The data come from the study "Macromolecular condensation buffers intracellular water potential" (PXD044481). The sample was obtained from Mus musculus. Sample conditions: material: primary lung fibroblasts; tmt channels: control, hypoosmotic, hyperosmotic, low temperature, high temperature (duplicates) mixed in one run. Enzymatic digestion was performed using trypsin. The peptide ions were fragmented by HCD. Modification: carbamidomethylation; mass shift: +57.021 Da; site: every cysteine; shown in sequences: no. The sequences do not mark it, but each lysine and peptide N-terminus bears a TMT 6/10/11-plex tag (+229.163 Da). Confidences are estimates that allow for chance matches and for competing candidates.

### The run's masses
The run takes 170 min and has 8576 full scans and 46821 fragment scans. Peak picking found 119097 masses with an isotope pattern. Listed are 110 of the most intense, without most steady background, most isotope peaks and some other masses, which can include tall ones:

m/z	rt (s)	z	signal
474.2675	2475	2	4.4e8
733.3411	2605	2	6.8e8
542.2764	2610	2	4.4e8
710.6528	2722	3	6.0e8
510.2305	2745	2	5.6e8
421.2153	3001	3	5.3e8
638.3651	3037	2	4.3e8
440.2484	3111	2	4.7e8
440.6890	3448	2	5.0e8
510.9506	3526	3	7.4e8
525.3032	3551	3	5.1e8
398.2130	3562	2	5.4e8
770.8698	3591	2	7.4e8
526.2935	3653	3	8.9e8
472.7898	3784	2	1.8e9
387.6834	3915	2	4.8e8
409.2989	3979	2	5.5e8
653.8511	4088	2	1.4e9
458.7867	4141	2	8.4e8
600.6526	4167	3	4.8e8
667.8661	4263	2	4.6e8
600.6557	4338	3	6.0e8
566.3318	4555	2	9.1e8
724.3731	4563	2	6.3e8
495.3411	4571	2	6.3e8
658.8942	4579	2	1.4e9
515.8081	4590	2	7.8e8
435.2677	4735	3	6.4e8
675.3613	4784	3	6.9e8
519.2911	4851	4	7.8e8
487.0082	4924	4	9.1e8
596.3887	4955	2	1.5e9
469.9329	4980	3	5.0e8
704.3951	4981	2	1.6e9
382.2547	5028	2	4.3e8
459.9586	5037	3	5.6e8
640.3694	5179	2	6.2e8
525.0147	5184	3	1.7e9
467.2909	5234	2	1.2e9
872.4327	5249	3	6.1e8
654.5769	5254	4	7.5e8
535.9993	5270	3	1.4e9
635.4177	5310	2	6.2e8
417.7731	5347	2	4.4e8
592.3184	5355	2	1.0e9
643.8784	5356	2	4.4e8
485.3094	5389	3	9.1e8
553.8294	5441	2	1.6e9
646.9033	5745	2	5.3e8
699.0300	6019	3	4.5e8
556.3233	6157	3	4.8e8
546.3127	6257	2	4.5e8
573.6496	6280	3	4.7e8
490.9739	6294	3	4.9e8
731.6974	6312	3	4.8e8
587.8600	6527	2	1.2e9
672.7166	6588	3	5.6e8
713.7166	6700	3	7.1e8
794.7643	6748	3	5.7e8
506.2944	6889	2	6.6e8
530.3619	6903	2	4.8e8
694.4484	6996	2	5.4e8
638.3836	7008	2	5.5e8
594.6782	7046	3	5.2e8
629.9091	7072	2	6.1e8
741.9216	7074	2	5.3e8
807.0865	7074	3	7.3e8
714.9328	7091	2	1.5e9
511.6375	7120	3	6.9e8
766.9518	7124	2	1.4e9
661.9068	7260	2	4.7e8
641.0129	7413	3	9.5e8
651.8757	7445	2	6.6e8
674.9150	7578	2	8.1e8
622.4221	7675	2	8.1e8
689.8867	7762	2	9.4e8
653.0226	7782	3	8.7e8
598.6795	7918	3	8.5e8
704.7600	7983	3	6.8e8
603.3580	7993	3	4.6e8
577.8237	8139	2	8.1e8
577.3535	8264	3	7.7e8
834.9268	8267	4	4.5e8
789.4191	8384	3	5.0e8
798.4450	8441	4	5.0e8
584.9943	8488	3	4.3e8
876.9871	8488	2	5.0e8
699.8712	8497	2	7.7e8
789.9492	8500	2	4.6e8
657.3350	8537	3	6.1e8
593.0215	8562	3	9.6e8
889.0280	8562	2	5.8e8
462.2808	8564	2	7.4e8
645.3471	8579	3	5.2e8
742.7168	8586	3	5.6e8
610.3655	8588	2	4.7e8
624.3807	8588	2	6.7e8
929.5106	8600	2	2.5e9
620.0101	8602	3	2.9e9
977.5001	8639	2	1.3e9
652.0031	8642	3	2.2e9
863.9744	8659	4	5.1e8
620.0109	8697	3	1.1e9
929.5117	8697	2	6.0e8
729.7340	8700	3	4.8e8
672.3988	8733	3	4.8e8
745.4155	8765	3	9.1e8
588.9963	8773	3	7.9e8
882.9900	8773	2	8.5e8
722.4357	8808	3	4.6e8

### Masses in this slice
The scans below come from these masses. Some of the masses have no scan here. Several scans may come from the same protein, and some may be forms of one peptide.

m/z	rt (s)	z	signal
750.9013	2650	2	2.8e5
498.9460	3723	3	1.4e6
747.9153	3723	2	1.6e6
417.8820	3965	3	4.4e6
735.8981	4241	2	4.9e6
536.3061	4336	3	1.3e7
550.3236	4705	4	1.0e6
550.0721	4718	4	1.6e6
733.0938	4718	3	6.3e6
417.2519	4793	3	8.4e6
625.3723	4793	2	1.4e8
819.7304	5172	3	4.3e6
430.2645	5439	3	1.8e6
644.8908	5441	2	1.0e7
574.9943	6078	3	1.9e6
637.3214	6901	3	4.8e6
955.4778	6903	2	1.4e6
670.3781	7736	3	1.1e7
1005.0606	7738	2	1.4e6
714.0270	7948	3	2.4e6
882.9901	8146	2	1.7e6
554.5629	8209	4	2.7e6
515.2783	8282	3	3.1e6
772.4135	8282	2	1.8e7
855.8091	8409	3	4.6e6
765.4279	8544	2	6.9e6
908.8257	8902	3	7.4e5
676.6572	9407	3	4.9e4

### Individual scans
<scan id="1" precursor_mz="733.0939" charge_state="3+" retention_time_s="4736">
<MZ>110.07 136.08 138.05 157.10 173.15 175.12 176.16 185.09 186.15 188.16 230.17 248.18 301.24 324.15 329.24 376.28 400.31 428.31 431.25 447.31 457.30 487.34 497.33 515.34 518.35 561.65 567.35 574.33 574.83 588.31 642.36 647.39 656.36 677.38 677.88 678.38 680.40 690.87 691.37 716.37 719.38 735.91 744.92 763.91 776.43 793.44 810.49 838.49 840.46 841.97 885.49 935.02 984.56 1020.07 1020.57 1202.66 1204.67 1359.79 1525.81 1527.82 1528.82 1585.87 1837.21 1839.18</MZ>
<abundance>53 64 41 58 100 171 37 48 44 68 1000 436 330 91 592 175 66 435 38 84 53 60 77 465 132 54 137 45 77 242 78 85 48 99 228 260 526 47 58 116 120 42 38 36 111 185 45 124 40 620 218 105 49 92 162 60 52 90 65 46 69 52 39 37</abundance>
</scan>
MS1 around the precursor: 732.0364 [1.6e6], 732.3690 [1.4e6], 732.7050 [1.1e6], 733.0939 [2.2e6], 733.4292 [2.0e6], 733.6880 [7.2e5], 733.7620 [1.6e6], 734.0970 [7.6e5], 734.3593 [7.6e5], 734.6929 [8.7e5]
Ranking:
- VVSPPEPEKEEAAK, probability 99%
From: Cell cycle and apoptosis regulator protein 2 (Ccar2, Q8VDP4)
Fragment assignments:
* 376.28 = y(1) +K
* 447.31 = y(2) +A
* 518.35 = y(3) +A
* 647.39 = y(4) +E
* 776.43 = y(5) +E
* 567.35 = y(6)++ +K
* 1359.79 = y(8) +PE
* 680.40 = y(8)++
* 744.92 = y(9)++ +E
* 1585.87 = y(10) +P
* 793.44 = y(10)++
* 841.97 = y(11)++ +P
* 561.65 = y(11)+++
* 885.49 = y(12)++ +S
* 935.02 = y(13)++ +V
* 329.24 = b(1) +V
* 428.31 = b(2) +V
* 515.34 = b(3) +S
* 838.49 = b(6) +PPE
* 840.46 = b(11)++
* 735.91 = y(9)-H2O++
* 497.33 = b(3)-H2O
* 301.24 = a(1)
* 400.31 = a(2)
* 487.34 = a(3)
* 810.49 = a(6)
* 157.10 = internal SP-CO
* 185.09 = internal SP
* 324.15 = internal PPE
* 230.17 = cleaved tag

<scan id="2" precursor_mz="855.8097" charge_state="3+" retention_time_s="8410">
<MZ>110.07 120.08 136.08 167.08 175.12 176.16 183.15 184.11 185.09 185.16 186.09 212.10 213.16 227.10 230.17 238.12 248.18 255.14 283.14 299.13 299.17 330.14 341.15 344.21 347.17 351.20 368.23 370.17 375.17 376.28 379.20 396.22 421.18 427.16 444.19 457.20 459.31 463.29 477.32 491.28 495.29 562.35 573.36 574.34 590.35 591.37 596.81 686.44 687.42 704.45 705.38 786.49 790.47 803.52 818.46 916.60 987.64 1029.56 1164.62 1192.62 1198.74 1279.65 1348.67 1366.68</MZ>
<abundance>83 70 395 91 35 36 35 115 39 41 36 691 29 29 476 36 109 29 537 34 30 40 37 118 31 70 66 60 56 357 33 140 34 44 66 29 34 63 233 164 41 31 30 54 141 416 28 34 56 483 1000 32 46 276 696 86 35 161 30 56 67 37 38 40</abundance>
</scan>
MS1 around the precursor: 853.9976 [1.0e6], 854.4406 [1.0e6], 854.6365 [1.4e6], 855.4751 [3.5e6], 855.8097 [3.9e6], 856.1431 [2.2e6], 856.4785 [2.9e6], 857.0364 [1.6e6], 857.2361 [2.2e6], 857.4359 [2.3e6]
Ranking:
- NFVDLPNYSSPNALVLNTK isolated at M+1, probability 99%
From: Piezo-type mechanosensitive ion channel component 1 (Piezo1, E2JF22)
Fragment assignments:
* 376.28 = y(1) +K
* 477.32 = y(2) +T
* 591.37 = y(3) +N
* 704.45 = y(4) +L
* 803.52 = y(5) +V
* 916.60 = y(6) +L
* 987.64 = y(7) +A
* 1198.74 = y(9) +PN
* 344.21 = b(1) +N
* 491.28 = b(2) +F
* 590.35 = b(3) +V
* 705.38 = b(4) +D
* 818.46 = b(5) +L
* 1029.56 = b(7) +PN
* 1192.62 = b(8) +Y
* 1279.65 = b(9) +S
* 1366.68 = b(10) +S
* 459.31 = y(2)-H2O
* 573.36 = y(3)-H2O
* 574.34 = y(3)-NH3
* 686.44 = y(4)-H2O
* 687.42 = y(4)-NH3
* 786.49 = y(5)-NH3
* 1348.67 = b(10)-H2O
* 463.29 = a(2)
* 562.35 = a(3)
* 790.47 = a(5)
* 1164.62 = a(8)
* 167.08 = internal SP-H2O
* 184.11 = internal PN-CO
* 185.09 = internal SP
* 185.16 = internal LV-CO
* 186.09 = internal NA
* 212.10 = internal PN
* 213.16 = internal LV
* 283.14 = internal PNA
* 299.13 = internal SPN
* 299.17 = internal NAL
* 370.17 = internal SPNA
* 375.17 = internal PNY
* 396.22 = internal PNAL
* 495.29 = internal PNALV
* 120.08 = F immonium
* 136.08 = Y immonium
* 230.17 = cleaved tag

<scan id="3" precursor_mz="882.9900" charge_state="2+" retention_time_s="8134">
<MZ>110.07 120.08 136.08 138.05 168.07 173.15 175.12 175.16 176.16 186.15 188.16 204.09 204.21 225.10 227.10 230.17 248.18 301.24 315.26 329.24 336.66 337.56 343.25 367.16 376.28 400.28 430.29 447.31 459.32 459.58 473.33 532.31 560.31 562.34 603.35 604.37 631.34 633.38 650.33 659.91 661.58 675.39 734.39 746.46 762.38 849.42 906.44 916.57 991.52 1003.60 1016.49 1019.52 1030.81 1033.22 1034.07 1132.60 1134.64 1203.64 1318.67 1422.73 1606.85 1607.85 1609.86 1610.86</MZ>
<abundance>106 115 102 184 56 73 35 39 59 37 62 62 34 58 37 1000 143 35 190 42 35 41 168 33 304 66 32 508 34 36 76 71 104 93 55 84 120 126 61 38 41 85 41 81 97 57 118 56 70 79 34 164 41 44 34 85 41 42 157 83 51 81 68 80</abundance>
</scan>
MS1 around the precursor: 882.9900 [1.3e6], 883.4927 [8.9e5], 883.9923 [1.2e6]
Ranking:
- IGCAMSGLIADAK, probability 99%
From: Proteasome subunit alpha type-5 (Psma5, Q9Z2U1)
Fragment assignments:
* 376.28 = y(1) +K
* 447.31 = y(2) +A
* 562.34 = y(3) +D
* 633.38 = y(4) +A
* 746.46 = y(5) +I
* 916.57 = y(7) +GL
* 1003.60 = y(8) +S
* 1134.64 = y(9) +M
* 603.35 = y(10)++ +A
* 1422.73 = y(12) +GC
* 343.25 = b(1) +I
* 400.28 = b(2) +G
* 560.31 = b(3) +C
* 631.34 = b(4) +A
* 762.38 = b(5) +M
* 849.42 = b(6) +S
* 906.44 = b(7) +G
* 1019.52 = b(8) +L
* 1132.60 = b(9) +I
* 1203.64 = b(10) +A
* 1318.67 = b(11) +D
* 430.29 = y(2)-NH3
* 315.26 = a(1)
* 532.31 = a(3)
* 734.39 = a(5)
* 991.52 = a(8)
* 230.17 = cleaved tag

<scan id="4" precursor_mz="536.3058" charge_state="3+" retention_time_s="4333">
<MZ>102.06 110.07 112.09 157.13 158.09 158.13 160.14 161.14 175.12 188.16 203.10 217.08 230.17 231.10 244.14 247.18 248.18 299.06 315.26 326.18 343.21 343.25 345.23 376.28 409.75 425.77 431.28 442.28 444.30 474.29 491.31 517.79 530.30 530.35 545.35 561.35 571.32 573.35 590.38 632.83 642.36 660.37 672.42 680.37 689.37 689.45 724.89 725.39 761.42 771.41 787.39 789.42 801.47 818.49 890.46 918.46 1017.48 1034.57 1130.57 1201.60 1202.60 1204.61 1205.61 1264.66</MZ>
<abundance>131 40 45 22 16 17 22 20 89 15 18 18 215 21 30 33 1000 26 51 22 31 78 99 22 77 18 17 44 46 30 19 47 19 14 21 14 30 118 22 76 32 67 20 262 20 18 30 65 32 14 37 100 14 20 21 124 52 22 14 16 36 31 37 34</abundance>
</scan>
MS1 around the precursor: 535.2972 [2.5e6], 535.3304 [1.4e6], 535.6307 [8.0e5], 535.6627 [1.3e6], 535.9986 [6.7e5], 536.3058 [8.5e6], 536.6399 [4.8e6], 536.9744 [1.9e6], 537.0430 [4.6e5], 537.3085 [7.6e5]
Ranking:
- LTDTEASRQK, probability 45%
From: Neurotrophin receptor-interacting factor 1 (Nrif1, Q923B3) (or a close relative), if the peptide is right
Fragment assignments:
* 376.28 = y(1) +K
* 1264.66 = y(9)
* 632.83 = y(9)++
* 343.25 = b(1) +L
* 444.30 = b(2) +T
* 660.37 = b(4) +DT
* 789.42 = b(5) +E
* 642.36 = b(4)-H2O
* 771.41 = b(5)-H2O
* 315.26 = a(1)
* 761.42 = a(5)
* 530.30 = precursor-H2O+++
* 102.06 = E immonium
* 112.09 = R-NH3 immonium
* 230.17 = cleaved tag

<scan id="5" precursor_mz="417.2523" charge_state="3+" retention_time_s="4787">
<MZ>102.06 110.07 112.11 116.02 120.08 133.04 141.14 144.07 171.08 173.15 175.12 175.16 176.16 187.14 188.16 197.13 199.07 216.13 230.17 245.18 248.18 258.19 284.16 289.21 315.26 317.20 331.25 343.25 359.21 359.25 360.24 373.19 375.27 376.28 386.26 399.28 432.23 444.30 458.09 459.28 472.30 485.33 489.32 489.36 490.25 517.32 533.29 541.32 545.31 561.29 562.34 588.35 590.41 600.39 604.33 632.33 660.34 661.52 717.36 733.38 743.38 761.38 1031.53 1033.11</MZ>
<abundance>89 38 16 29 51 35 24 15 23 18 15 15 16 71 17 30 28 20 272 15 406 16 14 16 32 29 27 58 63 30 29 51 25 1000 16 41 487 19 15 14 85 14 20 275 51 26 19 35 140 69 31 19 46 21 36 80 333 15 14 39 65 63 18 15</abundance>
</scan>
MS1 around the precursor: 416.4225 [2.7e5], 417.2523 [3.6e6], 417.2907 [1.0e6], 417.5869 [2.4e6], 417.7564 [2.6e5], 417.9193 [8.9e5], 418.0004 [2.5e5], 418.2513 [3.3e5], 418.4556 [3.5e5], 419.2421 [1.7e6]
Ranking:
- SDLDTLK, probability 98%
From: THAP domain-containing protein 3 (Thap3, Q8BJ25) (or a close relative)
Fragment assignments:
* 376.28 = y(1) +K
* 489.36 = y(2) +L
* 245.18 = y(2)++
* 590.41 = y(3) +T
* 317.20 = b(1) +S
* 432.23 = b(2) +D
* 545.31 = b(3) +L
* 660.34 = b(4) +D
* 359.25 = y(1)-NH3
* 743.38 = b(5)-H2O
* 289.21 = a(1)
* 517.32 = a(3)
* 230.17 = cleaved tag

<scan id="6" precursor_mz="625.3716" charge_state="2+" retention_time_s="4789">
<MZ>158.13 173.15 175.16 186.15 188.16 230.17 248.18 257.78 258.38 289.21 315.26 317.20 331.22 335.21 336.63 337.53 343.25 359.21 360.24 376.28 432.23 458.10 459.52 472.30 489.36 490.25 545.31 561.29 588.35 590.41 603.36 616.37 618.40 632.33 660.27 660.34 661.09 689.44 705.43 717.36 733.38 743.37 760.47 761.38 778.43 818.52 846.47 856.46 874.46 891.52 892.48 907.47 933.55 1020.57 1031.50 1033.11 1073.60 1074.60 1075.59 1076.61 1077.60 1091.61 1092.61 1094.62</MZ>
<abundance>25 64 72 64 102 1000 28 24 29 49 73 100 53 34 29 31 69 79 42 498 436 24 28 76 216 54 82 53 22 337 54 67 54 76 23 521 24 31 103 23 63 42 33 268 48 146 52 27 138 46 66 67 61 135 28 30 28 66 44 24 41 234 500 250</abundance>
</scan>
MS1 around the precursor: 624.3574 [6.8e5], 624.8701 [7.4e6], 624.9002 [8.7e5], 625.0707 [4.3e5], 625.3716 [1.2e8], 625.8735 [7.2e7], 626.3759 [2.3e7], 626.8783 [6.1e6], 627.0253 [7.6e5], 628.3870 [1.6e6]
The same neutral mass as scan 5, in a different charge state and at about the same time. Shared peaks include scan 5's b(1), b(2), b(3), b(4), y(1), y(2) and y(3).
Ranking:
- SDLDTLK, probability 99%
From: THAP domain-containing protein 3 (Thap3, Q8BJ25) (or a close relative)
Fragment assignments:
* 376.28 = y(1) +K
* 489.36 = y(2) +L
* 590.41 = y(3) +T
* 705.43 = y(4) +D
* 818.52 = y(5) +L
* 933.55 = y(6) +D
* 317.20 = b(1) +S
* 432.23 = b(2) +D
* 545.31 = b(3) +L
* 660.34 = b(4) +D
* 874.46 = b(6) +TL
* 743.37 = b(5)-H2O
* 856.46 = b(6)-H2O
* 289.21 = a(1)
* 846.47 = a(6)
* 616.37 = precursor-H2O++
* 230.17 = cleaved tag

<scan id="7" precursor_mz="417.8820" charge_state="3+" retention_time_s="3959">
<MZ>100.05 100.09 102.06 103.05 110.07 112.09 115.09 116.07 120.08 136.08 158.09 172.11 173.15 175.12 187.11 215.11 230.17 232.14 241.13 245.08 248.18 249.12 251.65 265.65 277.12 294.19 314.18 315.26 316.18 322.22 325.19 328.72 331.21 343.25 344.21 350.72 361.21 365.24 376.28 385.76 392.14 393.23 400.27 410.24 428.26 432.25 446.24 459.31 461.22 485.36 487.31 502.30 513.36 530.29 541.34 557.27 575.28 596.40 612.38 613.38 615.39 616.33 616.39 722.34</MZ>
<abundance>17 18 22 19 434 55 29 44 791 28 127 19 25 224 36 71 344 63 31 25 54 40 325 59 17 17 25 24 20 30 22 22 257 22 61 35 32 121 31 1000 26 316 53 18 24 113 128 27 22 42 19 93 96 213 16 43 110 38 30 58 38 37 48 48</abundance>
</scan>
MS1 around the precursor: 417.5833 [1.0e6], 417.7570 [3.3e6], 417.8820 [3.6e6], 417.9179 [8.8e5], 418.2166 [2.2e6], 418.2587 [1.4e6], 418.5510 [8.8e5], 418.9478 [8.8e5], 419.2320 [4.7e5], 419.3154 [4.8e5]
Ranking:
- YHFEDVGR, probability 99%
From: Ran guanine nucleotide release factor (Rangrf, Q9JIB0)
Fragment assignments:
* 175.12 = y(1) +R
* 232.14 = y(2) +G
* 331.21 = y(3) +V
* 446.24 = y(4) +D
* 575.28 = y(5) +E
* 722.34 = y(6) +F
* 393.23 = b(1) +Y
* 530.29 = b(2) +H
* 265.65 = b(2)++
* 461.22 = b(5)++ +FED
* 158.09 = y(1)-NH3
* 215.11 = y(2)-NH3
* 314.18 = y(3)-NH3
* 557.27 = y(5)-H2O
* 365.24 = a(1)
* 502.30 = a(2)
* 245.08 = internal ED
* 249.12 = internal FE-CO
* 277.12 = internal FE
* 392.14 = internal FED
* 102.06 = E immonium
* 110.07 = H immonium
* 112.09 = R-NH3 immonium
* 120.08 = F immonium
* 136.08 = Y immonium
* 230.17 = cleaved tag

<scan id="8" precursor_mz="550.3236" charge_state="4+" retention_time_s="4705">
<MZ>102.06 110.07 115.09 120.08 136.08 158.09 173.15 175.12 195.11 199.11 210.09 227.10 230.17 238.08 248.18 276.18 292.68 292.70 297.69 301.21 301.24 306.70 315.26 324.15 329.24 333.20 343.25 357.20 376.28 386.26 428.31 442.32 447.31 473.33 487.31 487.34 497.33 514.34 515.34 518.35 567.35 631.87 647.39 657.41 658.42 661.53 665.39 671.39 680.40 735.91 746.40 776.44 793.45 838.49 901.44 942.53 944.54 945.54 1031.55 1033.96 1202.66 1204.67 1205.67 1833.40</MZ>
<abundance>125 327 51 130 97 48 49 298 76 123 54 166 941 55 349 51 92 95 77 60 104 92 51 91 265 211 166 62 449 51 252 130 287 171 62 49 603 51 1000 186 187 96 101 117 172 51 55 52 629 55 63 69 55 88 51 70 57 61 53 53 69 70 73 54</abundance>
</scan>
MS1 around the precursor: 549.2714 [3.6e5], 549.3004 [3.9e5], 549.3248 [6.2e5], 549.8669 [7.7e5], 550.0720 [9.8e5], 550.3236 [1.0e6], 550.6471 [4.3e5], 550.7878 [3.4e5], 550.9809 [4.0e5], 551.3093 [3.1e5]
Ranking:
- VVSPPEPEKEEAAK isolated at M+1, probability 99%
From: Cell cycle and apoptosis regulator protein 2 (Ccar2, Q8VDP4)
Fragment assignments:
* 376.28 = y(1) +K
* 447.31 = y(2) +A
* 518.35 = y(3) +A
* 647.39 = y(4) +E
* 776.44 = y(5) +E
* 567.35 = y(6)++ +K
* 631.87 = y(7)++ +E
* 680.40 = y(8)++ +P
* 793.45 = y(10)++ +PE
* 329.24 = b(1) +V
* 428.31 = b(2) +V
* 515.34 = b(3) +S
* 838.49 = b(6) +PPE
* 671.39 = y(8)-H2O++
* 735.91 = y(9)-H2O++
* 497.33 = b(3)-H2O
* 301.24 = a(1)
* 487.34 = a(3)
* 195.11 = internal PP
* 199.11 = internal PE-CO
* 227.10 = internal PE
* 324.15 = internal PPE
* 487.31 = internal EK
* 102.06 = E immonium
* 230.17 = cleaved tag

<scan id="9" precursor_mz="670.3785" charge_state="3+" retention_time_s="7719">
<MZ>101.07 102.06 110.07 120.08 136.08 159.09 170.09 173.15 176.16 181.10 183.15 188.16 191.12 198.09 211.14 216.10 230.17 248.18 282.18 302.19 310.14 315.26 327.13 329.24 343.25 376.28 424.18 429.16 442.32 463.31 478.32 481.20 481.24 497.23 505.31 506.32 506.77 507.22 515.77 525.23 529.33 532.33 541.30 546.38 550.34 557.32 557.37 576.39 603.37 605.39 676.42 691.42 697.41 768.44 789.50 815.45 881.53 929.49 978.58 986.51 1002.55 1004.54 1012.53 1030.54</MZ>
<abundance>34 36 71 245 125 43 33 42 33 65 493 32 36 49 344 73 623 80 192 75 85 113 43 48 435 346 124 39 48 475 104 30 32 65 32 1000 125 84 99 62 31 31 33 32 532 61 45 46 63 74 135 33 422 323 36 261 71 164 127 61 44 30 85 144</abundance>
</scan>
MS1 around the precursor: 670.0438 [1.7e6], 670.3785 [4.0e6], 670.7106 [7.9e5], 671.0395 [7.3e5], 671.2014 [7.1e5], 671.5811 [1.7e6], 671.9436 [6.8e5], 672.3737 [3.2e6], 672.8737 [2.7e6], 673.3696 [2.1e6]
Ranking:
- LYPPDNTPLAFSSK isolated at M+1, probability 99%
From: Isoform 2 of Splicing regulatory glutamine/lysine-rich protein 1 (Srek1, Q8BZX4-2)
Fragment assignments:
* 376.28 = y(1) +K
* 463.31 = y(2) +S
* 550.34 = y(3) +S
* 697.41 = y(4) +F
* 768.44 = y(5) +A
* 881.53 = y(6) +L
* 978.58 = y(7) +P
* 343.25 = b(1) +L
* 506.32 = b(2) +Y
* 603.37 = b(3) +P
* 815.45 = b(5) +PD
* 929.49 = b(6) +N
* 1030.54 = b(7) +T
* 532.33 = y(3)-H2O
* 1012.53 = b(7)-H2O
* 315.26 = a(1)
* 478.32 = a(2)
* 1002.55 = a(7)
* 183.15 = internal PL-CO
* 198.09 = internal NT-H2O
* 211.14 = internal PL
* 216.10 = internal NT
* 282.18 = internal PLA
* 310.14 = internal PPD
* 327.13 = internal PDN
* 424.18 = internal PPDN
* 525.23 = internal PPDNT
* 120.08 = F immonium
* 136.08 = Y immonium
* 230.17 = cleaved tag

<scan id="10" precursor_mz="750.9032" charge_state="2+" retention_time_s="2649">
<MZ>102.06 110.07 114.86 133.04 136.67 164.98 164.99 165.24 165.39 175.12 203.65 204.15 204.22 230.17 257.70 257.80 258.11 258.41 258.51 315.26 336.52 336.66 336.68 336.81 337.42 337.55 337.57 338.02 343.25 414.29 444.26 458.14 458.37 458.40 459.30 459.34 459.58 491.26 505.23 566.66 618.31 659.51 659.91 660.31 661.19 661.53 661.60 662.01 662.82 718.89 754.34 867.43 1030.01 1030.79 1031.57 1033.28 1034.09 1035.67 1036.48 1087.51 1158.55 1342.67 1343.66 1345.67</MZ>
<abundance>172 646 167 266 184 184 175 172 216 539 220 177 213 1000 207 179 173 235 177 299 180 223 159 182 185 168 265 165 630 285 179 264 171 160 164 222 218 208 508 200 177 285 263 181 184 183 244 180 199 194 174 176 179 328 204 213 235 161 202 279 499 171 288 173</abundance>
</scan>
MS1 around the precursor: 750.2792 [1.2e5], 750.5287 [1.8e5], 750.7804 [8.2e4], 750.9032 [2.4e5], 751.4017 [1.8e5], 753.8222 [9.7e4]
Ranking:
- LAGPGQQETSQR, probability 90%
From: Unconventional myosin-IXa (Myo9a, Q8C170)
Fragment assignments:
* 175.12 = y(1) +R
* 491.26 = y(4) +TSQ
* 1087.51 = y(10)
* 1158.55 = y(11) +A
* 343.25 = b(1) +L
* 414.29 = b(2) +A
* 315.26 = a(1)
* 102.06 = E immonium
* 230.17 = cleaved tag

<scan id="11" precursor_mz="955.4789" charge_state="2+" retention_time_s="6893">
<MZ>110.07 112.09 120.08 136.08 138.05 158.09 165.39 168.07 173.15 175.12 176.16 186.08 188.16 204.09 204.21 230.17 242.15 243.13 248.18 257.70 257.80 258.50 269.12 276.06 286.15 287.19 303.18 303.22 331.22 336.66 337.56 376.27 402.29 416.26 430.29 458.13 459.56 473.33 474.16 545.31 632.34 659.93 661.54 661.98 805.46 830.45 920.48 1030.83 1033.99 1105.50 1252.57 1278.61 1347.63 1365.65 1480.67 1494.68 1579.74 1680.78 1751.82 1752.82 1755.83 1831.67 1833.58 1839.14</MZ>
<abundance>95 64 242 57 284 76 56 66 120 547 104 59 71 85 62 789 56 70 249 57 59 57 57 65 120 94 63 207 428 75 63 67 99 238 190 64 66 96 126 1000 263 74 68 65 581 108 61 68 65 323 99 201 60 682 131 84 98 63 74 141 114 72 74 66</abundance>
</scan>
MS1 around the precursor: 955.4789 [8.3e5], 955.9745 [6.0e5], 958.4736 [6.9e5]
Ranking:
- TVDSPTCDFLELQR, probability 99%
From: Cell cycle and apoptosis regulator protein 2 (Ccar2, Q8VDP4)
Fragment assignments:
* 175.12 = y(1) +R
* 303.18 = y(2) +Q
* 416.26 = y(3) +L
* 805.46 = y(6) +FLE
* 920.48 = y(7) +D
* 1278.61 = y(10) +PTC
* 1480.67 = y(12) +DS
* 1579.74 = y(13) +V
* 331.22 = b(1) +T
* 430.29 = b(2) +V
* 545.31 = b(3) +D
* 632.34 = b(4) +S
* 830.45 = b(6) +PT
* 1105.50 = b(8) +CD
* 1252.57 = b(9) +F
* 1365.65 = b(10) +L
* 158.09 = y(1)-NH3
* 286.15 = y(2)-NH3
* 1347.63 = b(10)-H2O
* 303.22 = a(1)
* 402.29 = a(2)
* 242.15 = internal LQ
* 243.13 = internal LE
* 276.06 = internal CD
* 474.16 = internal PTCD
* 112.09 = R-NH3 immonium
* 120.08 = F immonium
* 230.17 = cleaved tag

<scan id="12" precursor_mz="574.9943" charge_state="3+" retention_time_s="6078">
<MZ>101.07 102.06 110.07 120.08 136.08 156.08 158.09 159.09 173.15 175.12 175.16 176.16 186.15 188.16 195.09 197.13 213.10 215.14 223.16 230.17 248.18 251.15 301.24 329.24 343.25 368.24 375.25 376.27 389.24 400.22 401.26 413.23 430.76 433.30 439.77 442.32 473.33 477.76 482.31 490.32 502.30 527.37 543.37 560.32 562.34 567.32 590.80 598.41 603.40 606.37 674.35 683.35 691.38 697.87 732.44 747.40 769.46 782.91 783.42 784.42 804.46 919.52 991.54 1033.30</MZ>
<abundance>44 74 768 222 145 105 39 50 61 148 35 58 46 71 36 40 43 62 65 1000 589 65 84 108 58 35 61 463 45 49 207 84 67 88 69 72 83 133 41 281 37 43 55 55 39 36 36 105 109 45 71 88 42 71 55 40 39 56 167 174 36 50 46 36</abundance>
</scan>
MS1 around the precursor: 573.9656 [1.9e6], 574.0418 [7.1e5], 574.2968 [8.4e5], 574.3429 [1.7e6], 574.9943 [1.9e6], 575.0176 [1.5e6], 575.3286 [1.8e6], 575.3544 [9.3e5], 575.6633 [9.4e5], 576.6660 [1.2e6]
Ranking:
- VLTPEEQLADK with a sodium ion in place of a proton (+21.982 Da) (unlocalised), probability 90%
From: Eukaryotic translation initiation factor 3 subunit J-A (Eif3j1, Q3UGC7) (or a close relative)
Fragment assignments:
* 376.27 = y(1) +K
* 562.34 = y(3) +AD
* 477.76 = y(6)++ +E[+21.9819]QL
* 590.80 = y(8)++ +PE
* 697.87 = y(10)++ +LT
* 329.24 = b(1) +V
* 442.32 = b(2) +L
* 543.37 = b(3) +T
* 769.46 = b(5) +PE
* 301.24 = a(1)
* 101.07 = Q immonium
* 102.06 = E immonium
* 230.17 = cleaved tag

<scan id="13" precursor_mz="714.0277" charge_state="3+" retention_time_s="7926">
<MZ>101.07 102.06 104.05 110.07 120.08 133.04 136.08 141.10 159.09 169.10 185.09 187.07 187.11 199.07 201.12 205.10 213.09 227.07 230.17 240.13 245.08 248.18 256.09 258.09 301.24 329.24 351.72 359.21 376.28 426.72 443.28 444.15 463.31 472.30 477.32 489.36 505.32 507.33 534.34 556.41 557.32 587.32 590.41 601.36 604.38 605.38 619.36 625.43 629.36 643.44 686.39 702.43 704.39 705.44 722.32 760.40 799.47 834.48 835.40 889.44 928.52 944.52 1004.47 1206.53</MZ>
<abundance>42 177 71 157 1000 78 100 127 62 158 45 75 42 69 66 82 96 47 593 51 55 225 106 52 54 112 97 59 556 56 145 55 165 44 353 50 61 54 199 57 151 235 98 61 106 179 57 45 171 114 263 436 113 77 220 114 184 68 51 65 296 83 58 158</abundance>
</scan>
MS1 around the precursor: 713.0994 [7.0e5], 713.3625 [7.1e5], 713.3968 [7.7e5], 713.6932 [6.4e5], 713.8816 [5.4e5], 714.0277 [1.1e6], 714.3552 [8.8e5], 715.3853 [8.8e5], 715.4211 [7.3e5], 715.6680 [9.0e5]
Ranking:
- DFDDLCSLPDLNEK isolated at M+1, probability 80%
From: Unconventional myosin-IXa (Myo9a, Q8C170), if the peptide is right
Fragment assignments:
* 376.28 = y(1) +K
* 505.32 = y(2) +E
* 619.36 = y(3) +N
* 944.52 = y(6) +PDL
* 722.32 = b(4)
* 835.40 = b(5) +L
* 102.06 = E immonium
* 120.08 = F immonium
* 133.04 = C(cam) immonium
* 230.17 = cleaved tag

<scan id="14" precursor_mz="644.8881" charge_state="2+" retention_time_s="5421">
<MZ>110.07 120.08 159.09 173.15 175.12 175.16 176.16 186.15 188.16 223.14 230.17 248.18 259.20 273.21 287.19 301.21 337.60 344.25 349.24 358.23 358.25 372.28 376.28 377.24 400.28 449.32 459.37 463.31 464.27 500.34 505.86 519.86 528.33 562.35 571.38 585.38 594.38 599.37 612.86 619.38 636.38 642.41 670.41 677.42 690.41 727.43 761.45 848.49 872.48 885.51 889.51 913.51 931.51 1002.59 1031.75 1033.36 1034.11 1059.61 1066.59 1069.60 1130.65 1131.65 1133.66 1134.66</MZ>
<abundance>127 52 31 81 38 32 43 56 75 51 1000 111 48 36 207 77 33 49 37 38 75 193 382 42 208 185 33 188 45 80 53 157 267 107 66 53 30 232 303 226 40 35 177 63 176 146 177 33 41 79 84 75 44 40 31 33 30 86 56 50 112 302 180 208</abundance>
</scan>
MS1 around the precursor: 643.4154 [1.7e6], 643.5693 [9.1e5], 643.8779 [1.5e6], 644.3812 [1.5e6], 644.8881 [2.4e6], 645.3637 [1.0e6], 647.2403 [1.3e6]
Ranking:
- GLQAAGWK, probability 90%
From: RUS family member 1 (Rusf1, Q91W34)
Fragment assignments:
* 376.28 = y(1) +K
* 562.35 = y(2) +W
* 619.38 = y(3) +G
* 690.41 = y(4) +A
* 761.45 = y(5) +A
* 889.51 = y(6) +Q
* 1002.59 = y(7) +L
* 287.19 = b(1) +G
* 400.28 = b(2) +L
* 528.33 = b(3) +Q
* 599.37 = b(4) +A
* 670.41 = b(5) +A
* 727.43 = b(6) +G
* 913.51 = b(7) +W
* 872.48 = y(6)-NH3
* 259.20 = a(1)
* 372.28 = a(2)
* 500.34 = a(3)
* 571.38 = a(4)
* 642.41 = a(5)
* 885.51 = a(7)
* 636.38 = precursor-NH3++
* 159.09 = W immonium
* 230.17 = cleaved tag

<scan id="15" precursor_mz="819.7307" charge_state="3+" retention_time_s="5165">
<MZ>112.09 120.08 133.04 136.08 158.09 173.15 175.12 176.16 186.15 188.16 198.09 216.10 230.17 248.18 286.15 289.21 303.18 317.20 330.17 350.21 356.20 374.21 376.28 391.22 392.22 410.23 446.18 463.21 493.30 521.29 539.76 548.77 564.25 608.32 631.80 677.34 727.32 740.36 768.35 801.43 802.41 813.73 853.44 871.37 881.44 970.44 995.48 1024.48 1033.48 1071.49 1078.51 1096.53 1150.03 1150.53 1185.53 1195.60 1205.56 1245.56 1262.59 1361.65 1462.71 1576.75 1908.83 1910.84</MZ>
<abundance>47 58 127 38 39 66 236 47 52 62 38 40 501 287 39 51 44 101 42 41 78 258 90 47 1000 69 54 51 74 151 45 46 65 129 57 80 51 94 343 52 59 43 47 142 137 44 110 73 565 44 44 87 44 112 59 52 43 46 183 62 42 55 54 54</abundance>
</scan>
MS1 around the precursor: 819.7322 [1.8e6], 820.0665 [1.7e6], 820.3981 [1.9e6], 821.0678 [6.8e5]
Ranking:
- SSCLDEQRRELGCLDAYR, probability 50%
From: Transcription factor AP-2-delta (Tfap2d, Q91ZK0), if the peptide is right
Fragment assignments:
* 175.12 = y(1) +R
* 1096.53 = y(9)
* 548.77 = y(9)++
* 317.20 = b(1) +S
* 564.25 = b(3) +SC
* 677.34 = b(4) +L
* 1205.56 = b(8)
* 1361.65 = b(9) +R
* 802.41 = b(11)++ +EL
* 158.09 = y(1)-NH3
* 1078.51 = y(9)-H2O
* 539.76 = y(9)-H2O++
* 289.21 = a(1)
* 813.73 = precursor-H2O+++
* 112.09 = R-NH3 immonium
* 133.04 = C(cam) immonium
* 136.08 = Y immonium
* 230.17 = cleaved tag

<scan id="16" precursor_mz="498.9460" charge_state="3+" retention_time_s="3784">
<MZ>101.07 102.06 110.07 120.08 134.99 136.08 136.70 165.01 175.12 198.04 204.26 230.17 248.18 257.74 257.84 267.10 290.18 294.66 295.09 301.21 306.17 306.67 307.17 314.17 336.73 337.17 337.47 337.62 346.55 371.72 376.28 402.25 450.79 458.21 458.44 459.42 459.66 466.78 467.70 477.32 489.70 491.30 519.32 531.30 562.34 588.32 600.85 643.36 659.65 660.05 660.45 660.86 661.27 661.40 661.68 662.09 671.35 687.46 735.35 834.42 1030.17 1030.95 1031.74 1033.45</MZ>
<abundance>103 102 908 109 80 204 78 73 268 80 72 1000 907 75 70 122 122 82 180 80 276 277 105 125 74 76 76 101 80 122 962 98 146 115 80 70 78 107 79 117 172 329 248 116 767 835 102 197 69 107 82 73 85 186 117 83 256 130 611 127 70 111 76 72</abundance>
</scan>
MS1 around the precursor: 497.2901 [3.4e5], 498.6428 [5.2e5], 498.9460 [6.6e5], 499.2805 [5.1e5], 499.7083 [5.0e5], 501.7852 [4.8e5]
Ranking:
- ATEGM[+15.9949]VVADK, probability 99%
From: Proteasome subunit beta type-7 (Psmb7, P70195)
Fragment assignments:
* 376.28 = y(1) +K
* 491.30 = y(2) +D
* 562.34 = y(3) +A
* 661.40 = y(4) +V
* 301.21 = b(1) +A
* 402.25 = b(2) +T
* 531.30 = b(3) +E
* 588.32 = b(4) +G
* 735.35 = b(5) +M[+15.9949]
* 834.42 = b(6) +V
* 671.35 = b(5)-CH4SO
* 102.06 = E immonium
* 230.17 = cleaved tag

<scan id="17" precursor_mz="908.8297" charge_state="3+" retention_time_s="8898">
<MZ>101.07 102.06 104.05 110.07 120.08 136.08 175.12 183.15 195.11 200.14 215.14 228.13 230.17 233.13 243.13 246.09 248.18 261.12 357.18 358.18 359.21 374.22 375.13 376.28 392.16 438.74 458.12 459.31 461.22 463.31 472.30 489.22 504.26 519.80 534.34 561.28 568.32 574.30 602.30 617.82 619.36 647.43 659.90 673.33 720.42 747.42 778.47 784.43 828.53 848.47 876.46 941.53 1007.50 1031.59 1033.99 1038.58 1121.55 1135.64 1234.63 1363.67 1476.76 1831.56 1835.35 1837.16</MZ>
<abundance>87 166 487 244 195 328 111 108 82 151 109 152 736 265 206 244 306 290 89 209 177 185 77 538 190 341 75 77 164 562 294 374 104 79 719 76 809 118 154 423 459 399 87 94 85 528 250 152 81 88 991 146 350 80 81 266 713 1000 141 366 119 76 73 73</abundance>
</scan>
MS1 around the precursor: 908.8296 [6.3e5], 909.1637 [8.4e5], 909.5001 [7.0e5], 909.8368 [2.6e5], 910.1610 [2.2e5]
Ranking:
- ELFQEMNIELIPPYMIASK, probability 99%
From: Actin-like protein 6A (Actl6a, Q9Z2N8)
Fragment assignments:
* 376.28 = y(1) +K
* 463.31 = y(2) +S
* 534.34 = y(3) +A
* 647.43 = y(4) +I
* 778.47 = y(5) +M
* 941.53 = y(6) +Y
* 1038.58 = y(7) +P
* 519.80 = y(7)++
* 1135.64 = y(8) +P
* 568.32 = y(8)++
* 359.21 = b(1) +E
* 472.30 = b(2) +L
* 619.36 = b(3) +F
* 747.42 = b(4) +Q
* 876.46 = b(5) +E
* 1007.50 = b(6) +M
* 1121.55 = b(7) +N
* 1234.63 = b(8) +I
* 1363.67 = b(9) +E
* 1476.76 = b(10) +L
* 848.47 = a(5)
* 195.11 = internal PP
* 200.14 = internal NI-CO
* 215.14 = internal IE-CO
* 228.13 = internal NI
* 233.13 = internal PY-CO
* 243.13 = internal IE
* 246.09 = internal MN
* 261.12 = internal PY
* 357.18 = internal NIE
* 358.18 = internal PPY
* 375.13 = internal EMN
* 392.16 = internal PYM
* 489.22 = internal PPYM
* 602.30 = internal PPYMI
* 673.33 = internal PPYMIA
* 101.07 = Q immonium
* 102.06 = E immonium
* 104.05 = M immonium
* 120.08 = F immonium
* 136.08 = Y immonium
* 230.17 = cleaved tag

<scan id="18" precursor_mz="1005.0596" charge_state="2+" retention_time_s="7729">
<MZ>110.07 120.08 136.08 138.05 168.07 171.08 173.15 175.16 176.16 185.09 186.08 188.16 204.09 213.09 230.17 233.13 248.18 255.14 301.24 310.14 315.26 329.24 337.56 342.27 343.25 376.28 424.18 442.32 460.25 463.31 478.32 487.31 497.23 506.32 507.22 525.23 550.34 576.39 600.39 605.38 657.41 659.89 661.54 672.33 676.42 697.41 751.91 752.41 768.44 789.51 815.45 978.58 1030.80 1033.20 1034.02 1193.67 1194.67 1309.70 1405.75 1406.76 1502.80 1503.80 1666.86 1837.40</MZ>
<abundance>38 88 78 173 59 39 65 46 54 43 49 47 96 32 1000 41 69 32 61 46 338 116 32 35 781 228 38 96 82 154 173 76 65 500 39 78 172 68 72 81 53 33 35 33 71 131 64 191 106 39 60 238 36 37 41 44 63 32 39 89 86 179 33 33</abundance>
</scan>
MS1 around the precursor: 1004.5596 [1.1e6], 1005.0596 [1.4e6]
Ranking:
- LYPPDNTPLAFSSK isolated at M+1, probability 99%
From: Isoform 2 of Splicing regulatory glutamine/lysine-rich protein 1 (Srek1, Q8BZX4-2)
Fragment assignments:
* 376.28 = y(1) +K
* 463.31 = y(2) +S
* 550.34 = y(3) +S
* 697.41 = y(4) +F
* 768.44 = y(5) +A
* 978.58 = y(7) +PL
* 1193.67 = y(9) +NT
* 1405.75 = y(11) +PD
* 1502.80 = y(12) +P
* 751.91 = y(12)++
* 343.25 = b(1) +L
* 506.32 = b(2) +Y
* 815.45 = b(5) +PPD
* 315.26 = a(1)
* 478.32 = a(2)
* 185.09 = internal PD-CO
* 213.09 = internal PD
* 310.14 = internal PPD
* 424.18 = internal PPDN
* 525.23 = internal PPDNT
* 120.08 = F immonium
* 136.08 = Y immonium
* 230.17 = cleaved tag
* 752.41 = y(12)++ iso1
* 1194.67 = y(9) iso1
* 1406.76 = y(11) iso1
* 1503.80 = y(12) iso1

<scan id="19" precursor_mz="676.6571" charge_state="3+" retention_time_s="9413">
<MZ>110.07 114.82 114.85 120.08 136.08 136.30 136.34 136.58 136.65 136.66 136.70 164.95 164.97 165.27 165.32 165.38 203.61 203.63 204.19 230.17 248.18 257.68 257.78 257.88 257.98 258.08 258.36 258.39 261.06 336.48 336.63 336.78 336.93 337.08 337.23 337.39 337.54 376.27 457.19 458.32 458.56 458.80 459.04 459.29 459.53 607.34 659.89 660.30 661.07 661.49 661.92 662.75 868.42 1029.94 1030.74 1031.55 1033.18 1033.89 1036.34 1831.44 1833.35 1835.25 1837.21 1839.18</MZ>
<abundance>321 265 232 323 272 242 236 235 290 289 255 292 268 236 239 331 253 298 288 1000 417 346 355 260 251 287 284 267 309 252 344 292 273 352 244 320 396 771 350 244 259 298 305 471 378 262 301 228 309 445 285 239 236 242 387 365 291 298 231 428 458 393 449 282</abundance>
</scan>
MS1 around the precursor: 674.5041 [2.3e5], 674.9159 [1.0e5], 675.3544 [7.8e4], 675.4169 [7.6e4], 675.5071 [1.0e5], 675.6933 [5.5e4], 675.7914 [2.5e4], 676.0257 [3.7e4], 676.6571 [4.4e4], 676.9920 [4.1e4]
Ranking: unassigned

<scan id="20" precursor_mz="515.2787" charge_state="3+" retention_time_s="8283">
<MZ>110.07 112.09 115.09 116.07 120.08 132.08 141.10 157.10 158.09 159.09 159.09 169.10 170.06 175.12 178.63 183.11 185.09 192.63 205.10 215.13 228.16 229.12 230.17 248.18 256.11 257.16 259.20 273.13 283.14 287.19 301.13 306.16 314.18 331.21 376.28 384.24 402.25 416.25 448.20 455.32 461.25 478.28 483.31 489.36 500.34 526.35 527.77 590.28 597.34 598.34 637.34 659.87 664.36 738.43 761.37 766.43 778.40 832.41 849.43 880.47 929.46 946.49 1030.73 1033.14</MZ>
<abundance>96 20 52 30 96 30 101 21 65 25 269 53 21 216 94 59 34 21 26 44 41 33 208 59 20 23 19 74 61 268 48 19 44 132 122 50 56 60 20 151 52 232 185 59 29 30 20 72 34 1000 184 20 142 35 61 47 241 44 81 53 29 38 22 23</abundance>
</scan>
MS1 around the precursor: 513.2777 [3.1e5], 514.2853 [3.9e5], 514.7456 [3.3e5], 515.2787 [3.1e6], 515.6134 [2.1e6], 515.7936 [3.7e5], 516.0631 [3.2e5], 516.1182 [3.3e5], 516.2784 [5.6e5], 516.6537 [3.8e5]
Ranking:
- GPVDPANWFGVR, probability 99%
From: Piezo-type mechanosensitive ion channel component 1 (Piezo1, E2JF22)
Fragment assignments:
* 175.12 = y(1) +R
* 331.21 = y(3) +GV
* 478.28 = y(4) +F
* 664.36 = y(5) +W
* 778.40 = y(6) +N
* 849.43 = y(7) +A
* 946.49 = y(8) +P
* 287.19 = b(1) +G
* 384.24 = b(2) +P
* 483.31 = b(3) +V
* 598.34 = b(4) +D
* 766.43 = b(6) +PA
* 880.47 = b(7) +N
* 158.09 = y(1)-NH3
* 257.16 = y(2)-NH3
* 314.18 = y(3)-NH3
* 461.25 = y(4)-NH3
* 761.37 = y(6)-NH3
* 832.41 = y(7)-NH3
* 929.46 = y(8)-NH3
* 259.20 = a(1)
* 455.32 = a(3)
* 738.43 = a(6)
* 141.10 = internal PA-CO
* 157.10 = internal GV
* 169.10 = internal PA
* 205.10 = internal FG
* 273.13 = internal NW-CO
* 283.14 = internal PAN
* 301.13 = internal NW
* 448.20 = internal NWF
* 112.09 = R-NH3 immonium
* 120.08 = F immonium
* 159.09 = W immonium
* 230.17 = cleaved tag

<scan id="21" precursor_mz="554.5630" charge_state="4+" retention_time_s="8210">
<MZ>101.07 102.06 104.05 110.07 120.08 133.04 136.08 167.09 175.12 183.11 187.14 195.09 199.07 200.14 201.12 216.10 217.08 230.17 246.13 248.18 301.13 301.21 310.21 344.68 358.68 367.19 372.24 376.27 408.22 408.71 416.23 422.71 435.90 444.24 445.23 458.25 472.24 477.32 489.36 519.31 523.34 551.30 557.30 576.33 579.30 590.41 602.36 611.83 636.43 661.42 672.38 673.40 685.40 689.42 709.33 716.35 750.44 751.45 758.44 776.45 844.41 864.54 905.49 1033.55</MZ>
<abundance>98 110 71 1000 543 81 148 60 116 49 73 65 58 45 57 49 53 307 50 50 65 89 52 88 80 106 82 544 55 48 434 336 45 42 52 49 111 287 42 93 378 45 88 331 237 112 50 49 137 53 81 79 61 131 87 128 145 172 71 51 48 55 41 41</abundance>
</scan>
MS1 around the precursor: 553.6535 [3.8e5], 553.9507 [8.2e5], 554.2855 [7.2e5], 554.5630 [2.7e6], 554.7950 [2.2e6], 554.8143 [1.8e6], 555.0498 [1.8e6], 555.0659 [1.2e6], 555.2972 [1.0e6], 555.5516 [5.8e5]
Ranking:
- ADYHQVLGHTLDIFK, probability 99%
From: DNA topoisomerase 3-beta-1 (Top3b, Q9Z321)
Fragment assignments:
* 376.27 = y(1) +K
* 523.34 = y(2) +F
* 636.43 = y(3) +I
* 751.45 = y(4) +D
* 864.54 = y(5) +L
* 750.44 = y(11)++
* 301.21 = b(1) +A
* 416.23 = b(2) +D
* 579.30 = b(3) +Y
* 716.35 = b(4) +H
* 358.68 = b(4)++
* 844.41 = b(5) +Q
* 422.71 = b(5)++
* 472.24 = b(6)++ +V
* 557.30 = b(8)++ +LG
* 551.30 = a(3)
* 167.09 = internal GH-CO
* 195.09 = internal GH
* 301.13 = internal YH
* 101.07 = Q immonium
* 110.07 = H immonium
* 120.08 = F immonium
* 136.08 = Y immonium
* 230.17 = cleaved tag
Probable co-eluting peptide: AAFGLSEAGFNTACLTK, charge 4, m/z 554.80; its peaks: b(2) 372.24, y(2) 477.32, b(3) 519.31, b(4) 576.33, y(3) 590.41, b(5) 689.42, b(6) 776.45, b(7) 905.49, b(9) 1033.55

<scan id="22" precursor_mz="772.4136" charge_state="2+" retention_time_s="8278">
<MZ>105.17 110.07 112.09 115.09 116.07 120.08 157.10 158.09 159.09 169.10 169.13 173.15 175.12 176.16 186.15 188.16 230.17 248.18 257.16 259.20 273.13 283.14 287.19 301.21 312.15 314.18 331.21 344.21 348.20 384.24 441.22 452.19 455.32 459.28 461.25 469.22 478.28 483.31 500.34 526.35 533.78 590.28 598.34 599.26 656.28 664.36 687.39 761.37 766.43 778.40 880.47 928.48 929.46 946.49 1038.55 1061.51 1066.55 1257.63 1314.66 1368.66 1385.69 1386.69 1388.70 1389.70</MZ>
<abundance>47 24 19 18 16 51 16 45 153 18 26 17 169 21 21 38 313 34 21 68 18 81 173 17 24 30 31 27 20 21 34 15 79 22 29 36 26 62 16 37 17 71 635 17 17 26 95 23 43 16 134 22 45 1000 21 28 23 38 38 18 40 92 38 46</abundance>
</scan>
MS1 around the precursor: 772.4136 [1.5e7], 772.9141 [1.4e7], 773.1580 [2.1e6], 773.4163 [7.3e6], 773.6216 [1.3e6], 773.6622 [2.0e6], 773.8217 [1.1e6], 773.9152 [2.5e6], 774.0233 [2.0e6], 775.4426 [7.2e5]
Same neutral mass as scan 20, at another charge and at about the same time. Recurring here: that scan's b(6), b(7), y(1), y(3), y(4), y(5), y(6) and y(8).
Ranking:
- GPVDPANWFGVR, probability 99%
From: Piezo-type mechanosensitive ion channel component 1 (Piezo1, E2JF22)
Fragment assignments:
* 175.12 = y(1) +R
* 331.21 = y(3) +GV
* 478.28 = y(4) +F
* 664.36 = y(5) +W
* 778.40 = y(6) +N
* 946.49 = y(8) +PA
* 1061.51 = y(9) +D
* 1257.63 = y(11) +PV
* 287.19 = b(1) +G
* 384.24 = b(2) +P
* 483.31 = b(3) +V
* 598.34 = b(4) +D
* 766.43 = b(6) +PA
* 880.47 = b(7) +N
* 1066.55 = b(8) +W
* 158.09 = y(1)-NH3
* 257.16 = y(2)-NH3
* 314.18 = y(3)-NH3
* 461.25 = y(4)-NH3
* 761.37 = y(6)-NH3
* 929.46 = y(8)-NH3
* 259.20 = a(1)
* 455.32 = a(3)
* 1038.55 = a(8)
* 157.10 = internal GV
* 169.10 = internal PA
* 283.14 = internal PAN
* 312.15 = internal PVD
* 469.22 = internal PANW
* 112.09 = R-NH3 immonium
* 120.08 = F immonium
* 159.09 = W immonium
* 230.17 = cleaved tag

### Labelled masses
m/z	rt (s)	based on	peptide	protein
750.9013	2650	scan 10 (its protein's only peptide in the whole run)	LAGPGQQETSQR	Myo9a (rests on one peptide)
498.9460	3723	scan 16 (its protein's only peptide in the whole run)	ATEGM[+15.9949]VVADK	Psmb7 (rests on one peptide)
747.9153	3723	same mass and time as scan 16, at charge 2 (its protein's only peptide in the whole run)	ATEGM[+15.9949]VVADK	Psmb7 (rests on one peptide)
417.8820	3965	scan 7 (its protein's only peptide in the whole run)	YHFEDVGR	Rangrf (rests on one peptide)
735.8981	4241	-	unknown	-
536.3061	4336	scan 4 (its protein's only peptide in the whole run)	LTDTEASRQK (only a guess)	Nrif1 (or a close relative), if the peptide is right (rests on one peptide)
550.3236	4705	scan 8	VVSPPEPEKEEAAK isolated at M+1	Ccar2
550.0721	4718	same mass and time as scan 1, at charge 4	VVSPPEPEKEEAAK	Ccar2
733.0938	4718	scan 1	VVSPPEPEKEEAAK	Ccar2
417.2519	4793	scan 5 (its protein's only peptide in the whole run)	SDLDTLK	Thap3 (or a close relative) (rests on one peptide)
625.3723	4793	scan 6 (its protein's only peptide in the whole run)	SDLDTLK	Thap3 (or a close relative) (rests on one peptide)
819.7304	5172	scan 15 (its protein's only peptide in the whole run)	SSCLDEQRRELGCLDAYR (uncertain)	Tfap2d, if the peptide is right (rests on one peptide)
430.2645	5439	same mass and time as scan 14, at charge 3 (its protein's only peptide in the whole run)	GLQAAGWK	Rusf1 (rests on one peptide)
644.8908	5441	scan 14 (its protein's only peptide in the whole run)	GLQAAGWK	Rusf1 (rests on one peptide)
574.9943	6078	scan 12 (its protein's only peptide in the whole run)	VLTPEEQLADK + a sodium ion in place of a proton (+21.982 Da) (site open)	Eif3j1 (or a close relative) (rests on one peptide)
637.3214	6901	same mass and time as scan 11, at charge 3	TVDSPTCDFLELQR	Ccar2
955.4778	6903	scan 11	TVDSPTCDFLELQR	Ccar2
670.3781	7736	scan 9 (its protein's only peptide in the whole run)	LYPPDNTPLAFSSK isolated at M+1	Srek1 (rests on one peptide)
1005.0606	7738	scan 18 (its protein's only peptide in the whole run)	LYPPDNTPLAFSSK isolated at M+1	Srek1 (rests on one peptide)
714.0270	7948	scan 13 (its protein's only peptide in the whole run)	DFDDLCSLPDLNEK isolated at M+1 (uncertain)	Myo9a, if the peptide is right (rests on one peptide)
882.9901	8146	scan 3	IGCAMSGLIADAK	Psma5
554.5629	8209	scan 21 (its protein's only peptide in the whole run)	ADYHQVLGHTLDIFK	Top3b (rests on one peptide)
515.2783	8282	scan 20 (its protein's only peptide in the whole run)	GPVDPANWFGVR	Piezo1 (rests on one peptide)
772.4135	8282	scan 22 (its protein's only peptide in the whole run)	GPVDPANWFGVR	Piezo1 (rests on one peptide)
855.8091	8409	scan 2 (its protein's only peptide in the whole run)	NFVDLPNYSSPNALVLNTK isolated at M+1	Piezo1 (rests on one peptide)
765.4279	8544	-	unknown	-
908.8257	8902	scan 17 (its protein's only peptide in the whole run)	ELFQEMNIELIPPYMIASK	Actl6a (rests on one peptide)
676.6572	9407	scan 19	unknown	-

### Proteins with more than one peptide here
- Scans 1, 8 and 11: 2 peptides of Cell cycle and apoptosis regulator protein 2 (Ccar2, Q8VDP4). These scans cover residues 232-245 and 566-579 of its 922 residues.
- Scans 2, 20 and 22: 2 peptides of Piezo-type mechanosensitive ion channel component 1 (Piezo1, E2JF22). These scans cover residues 296-314 and 904-915 of its 2547 residues.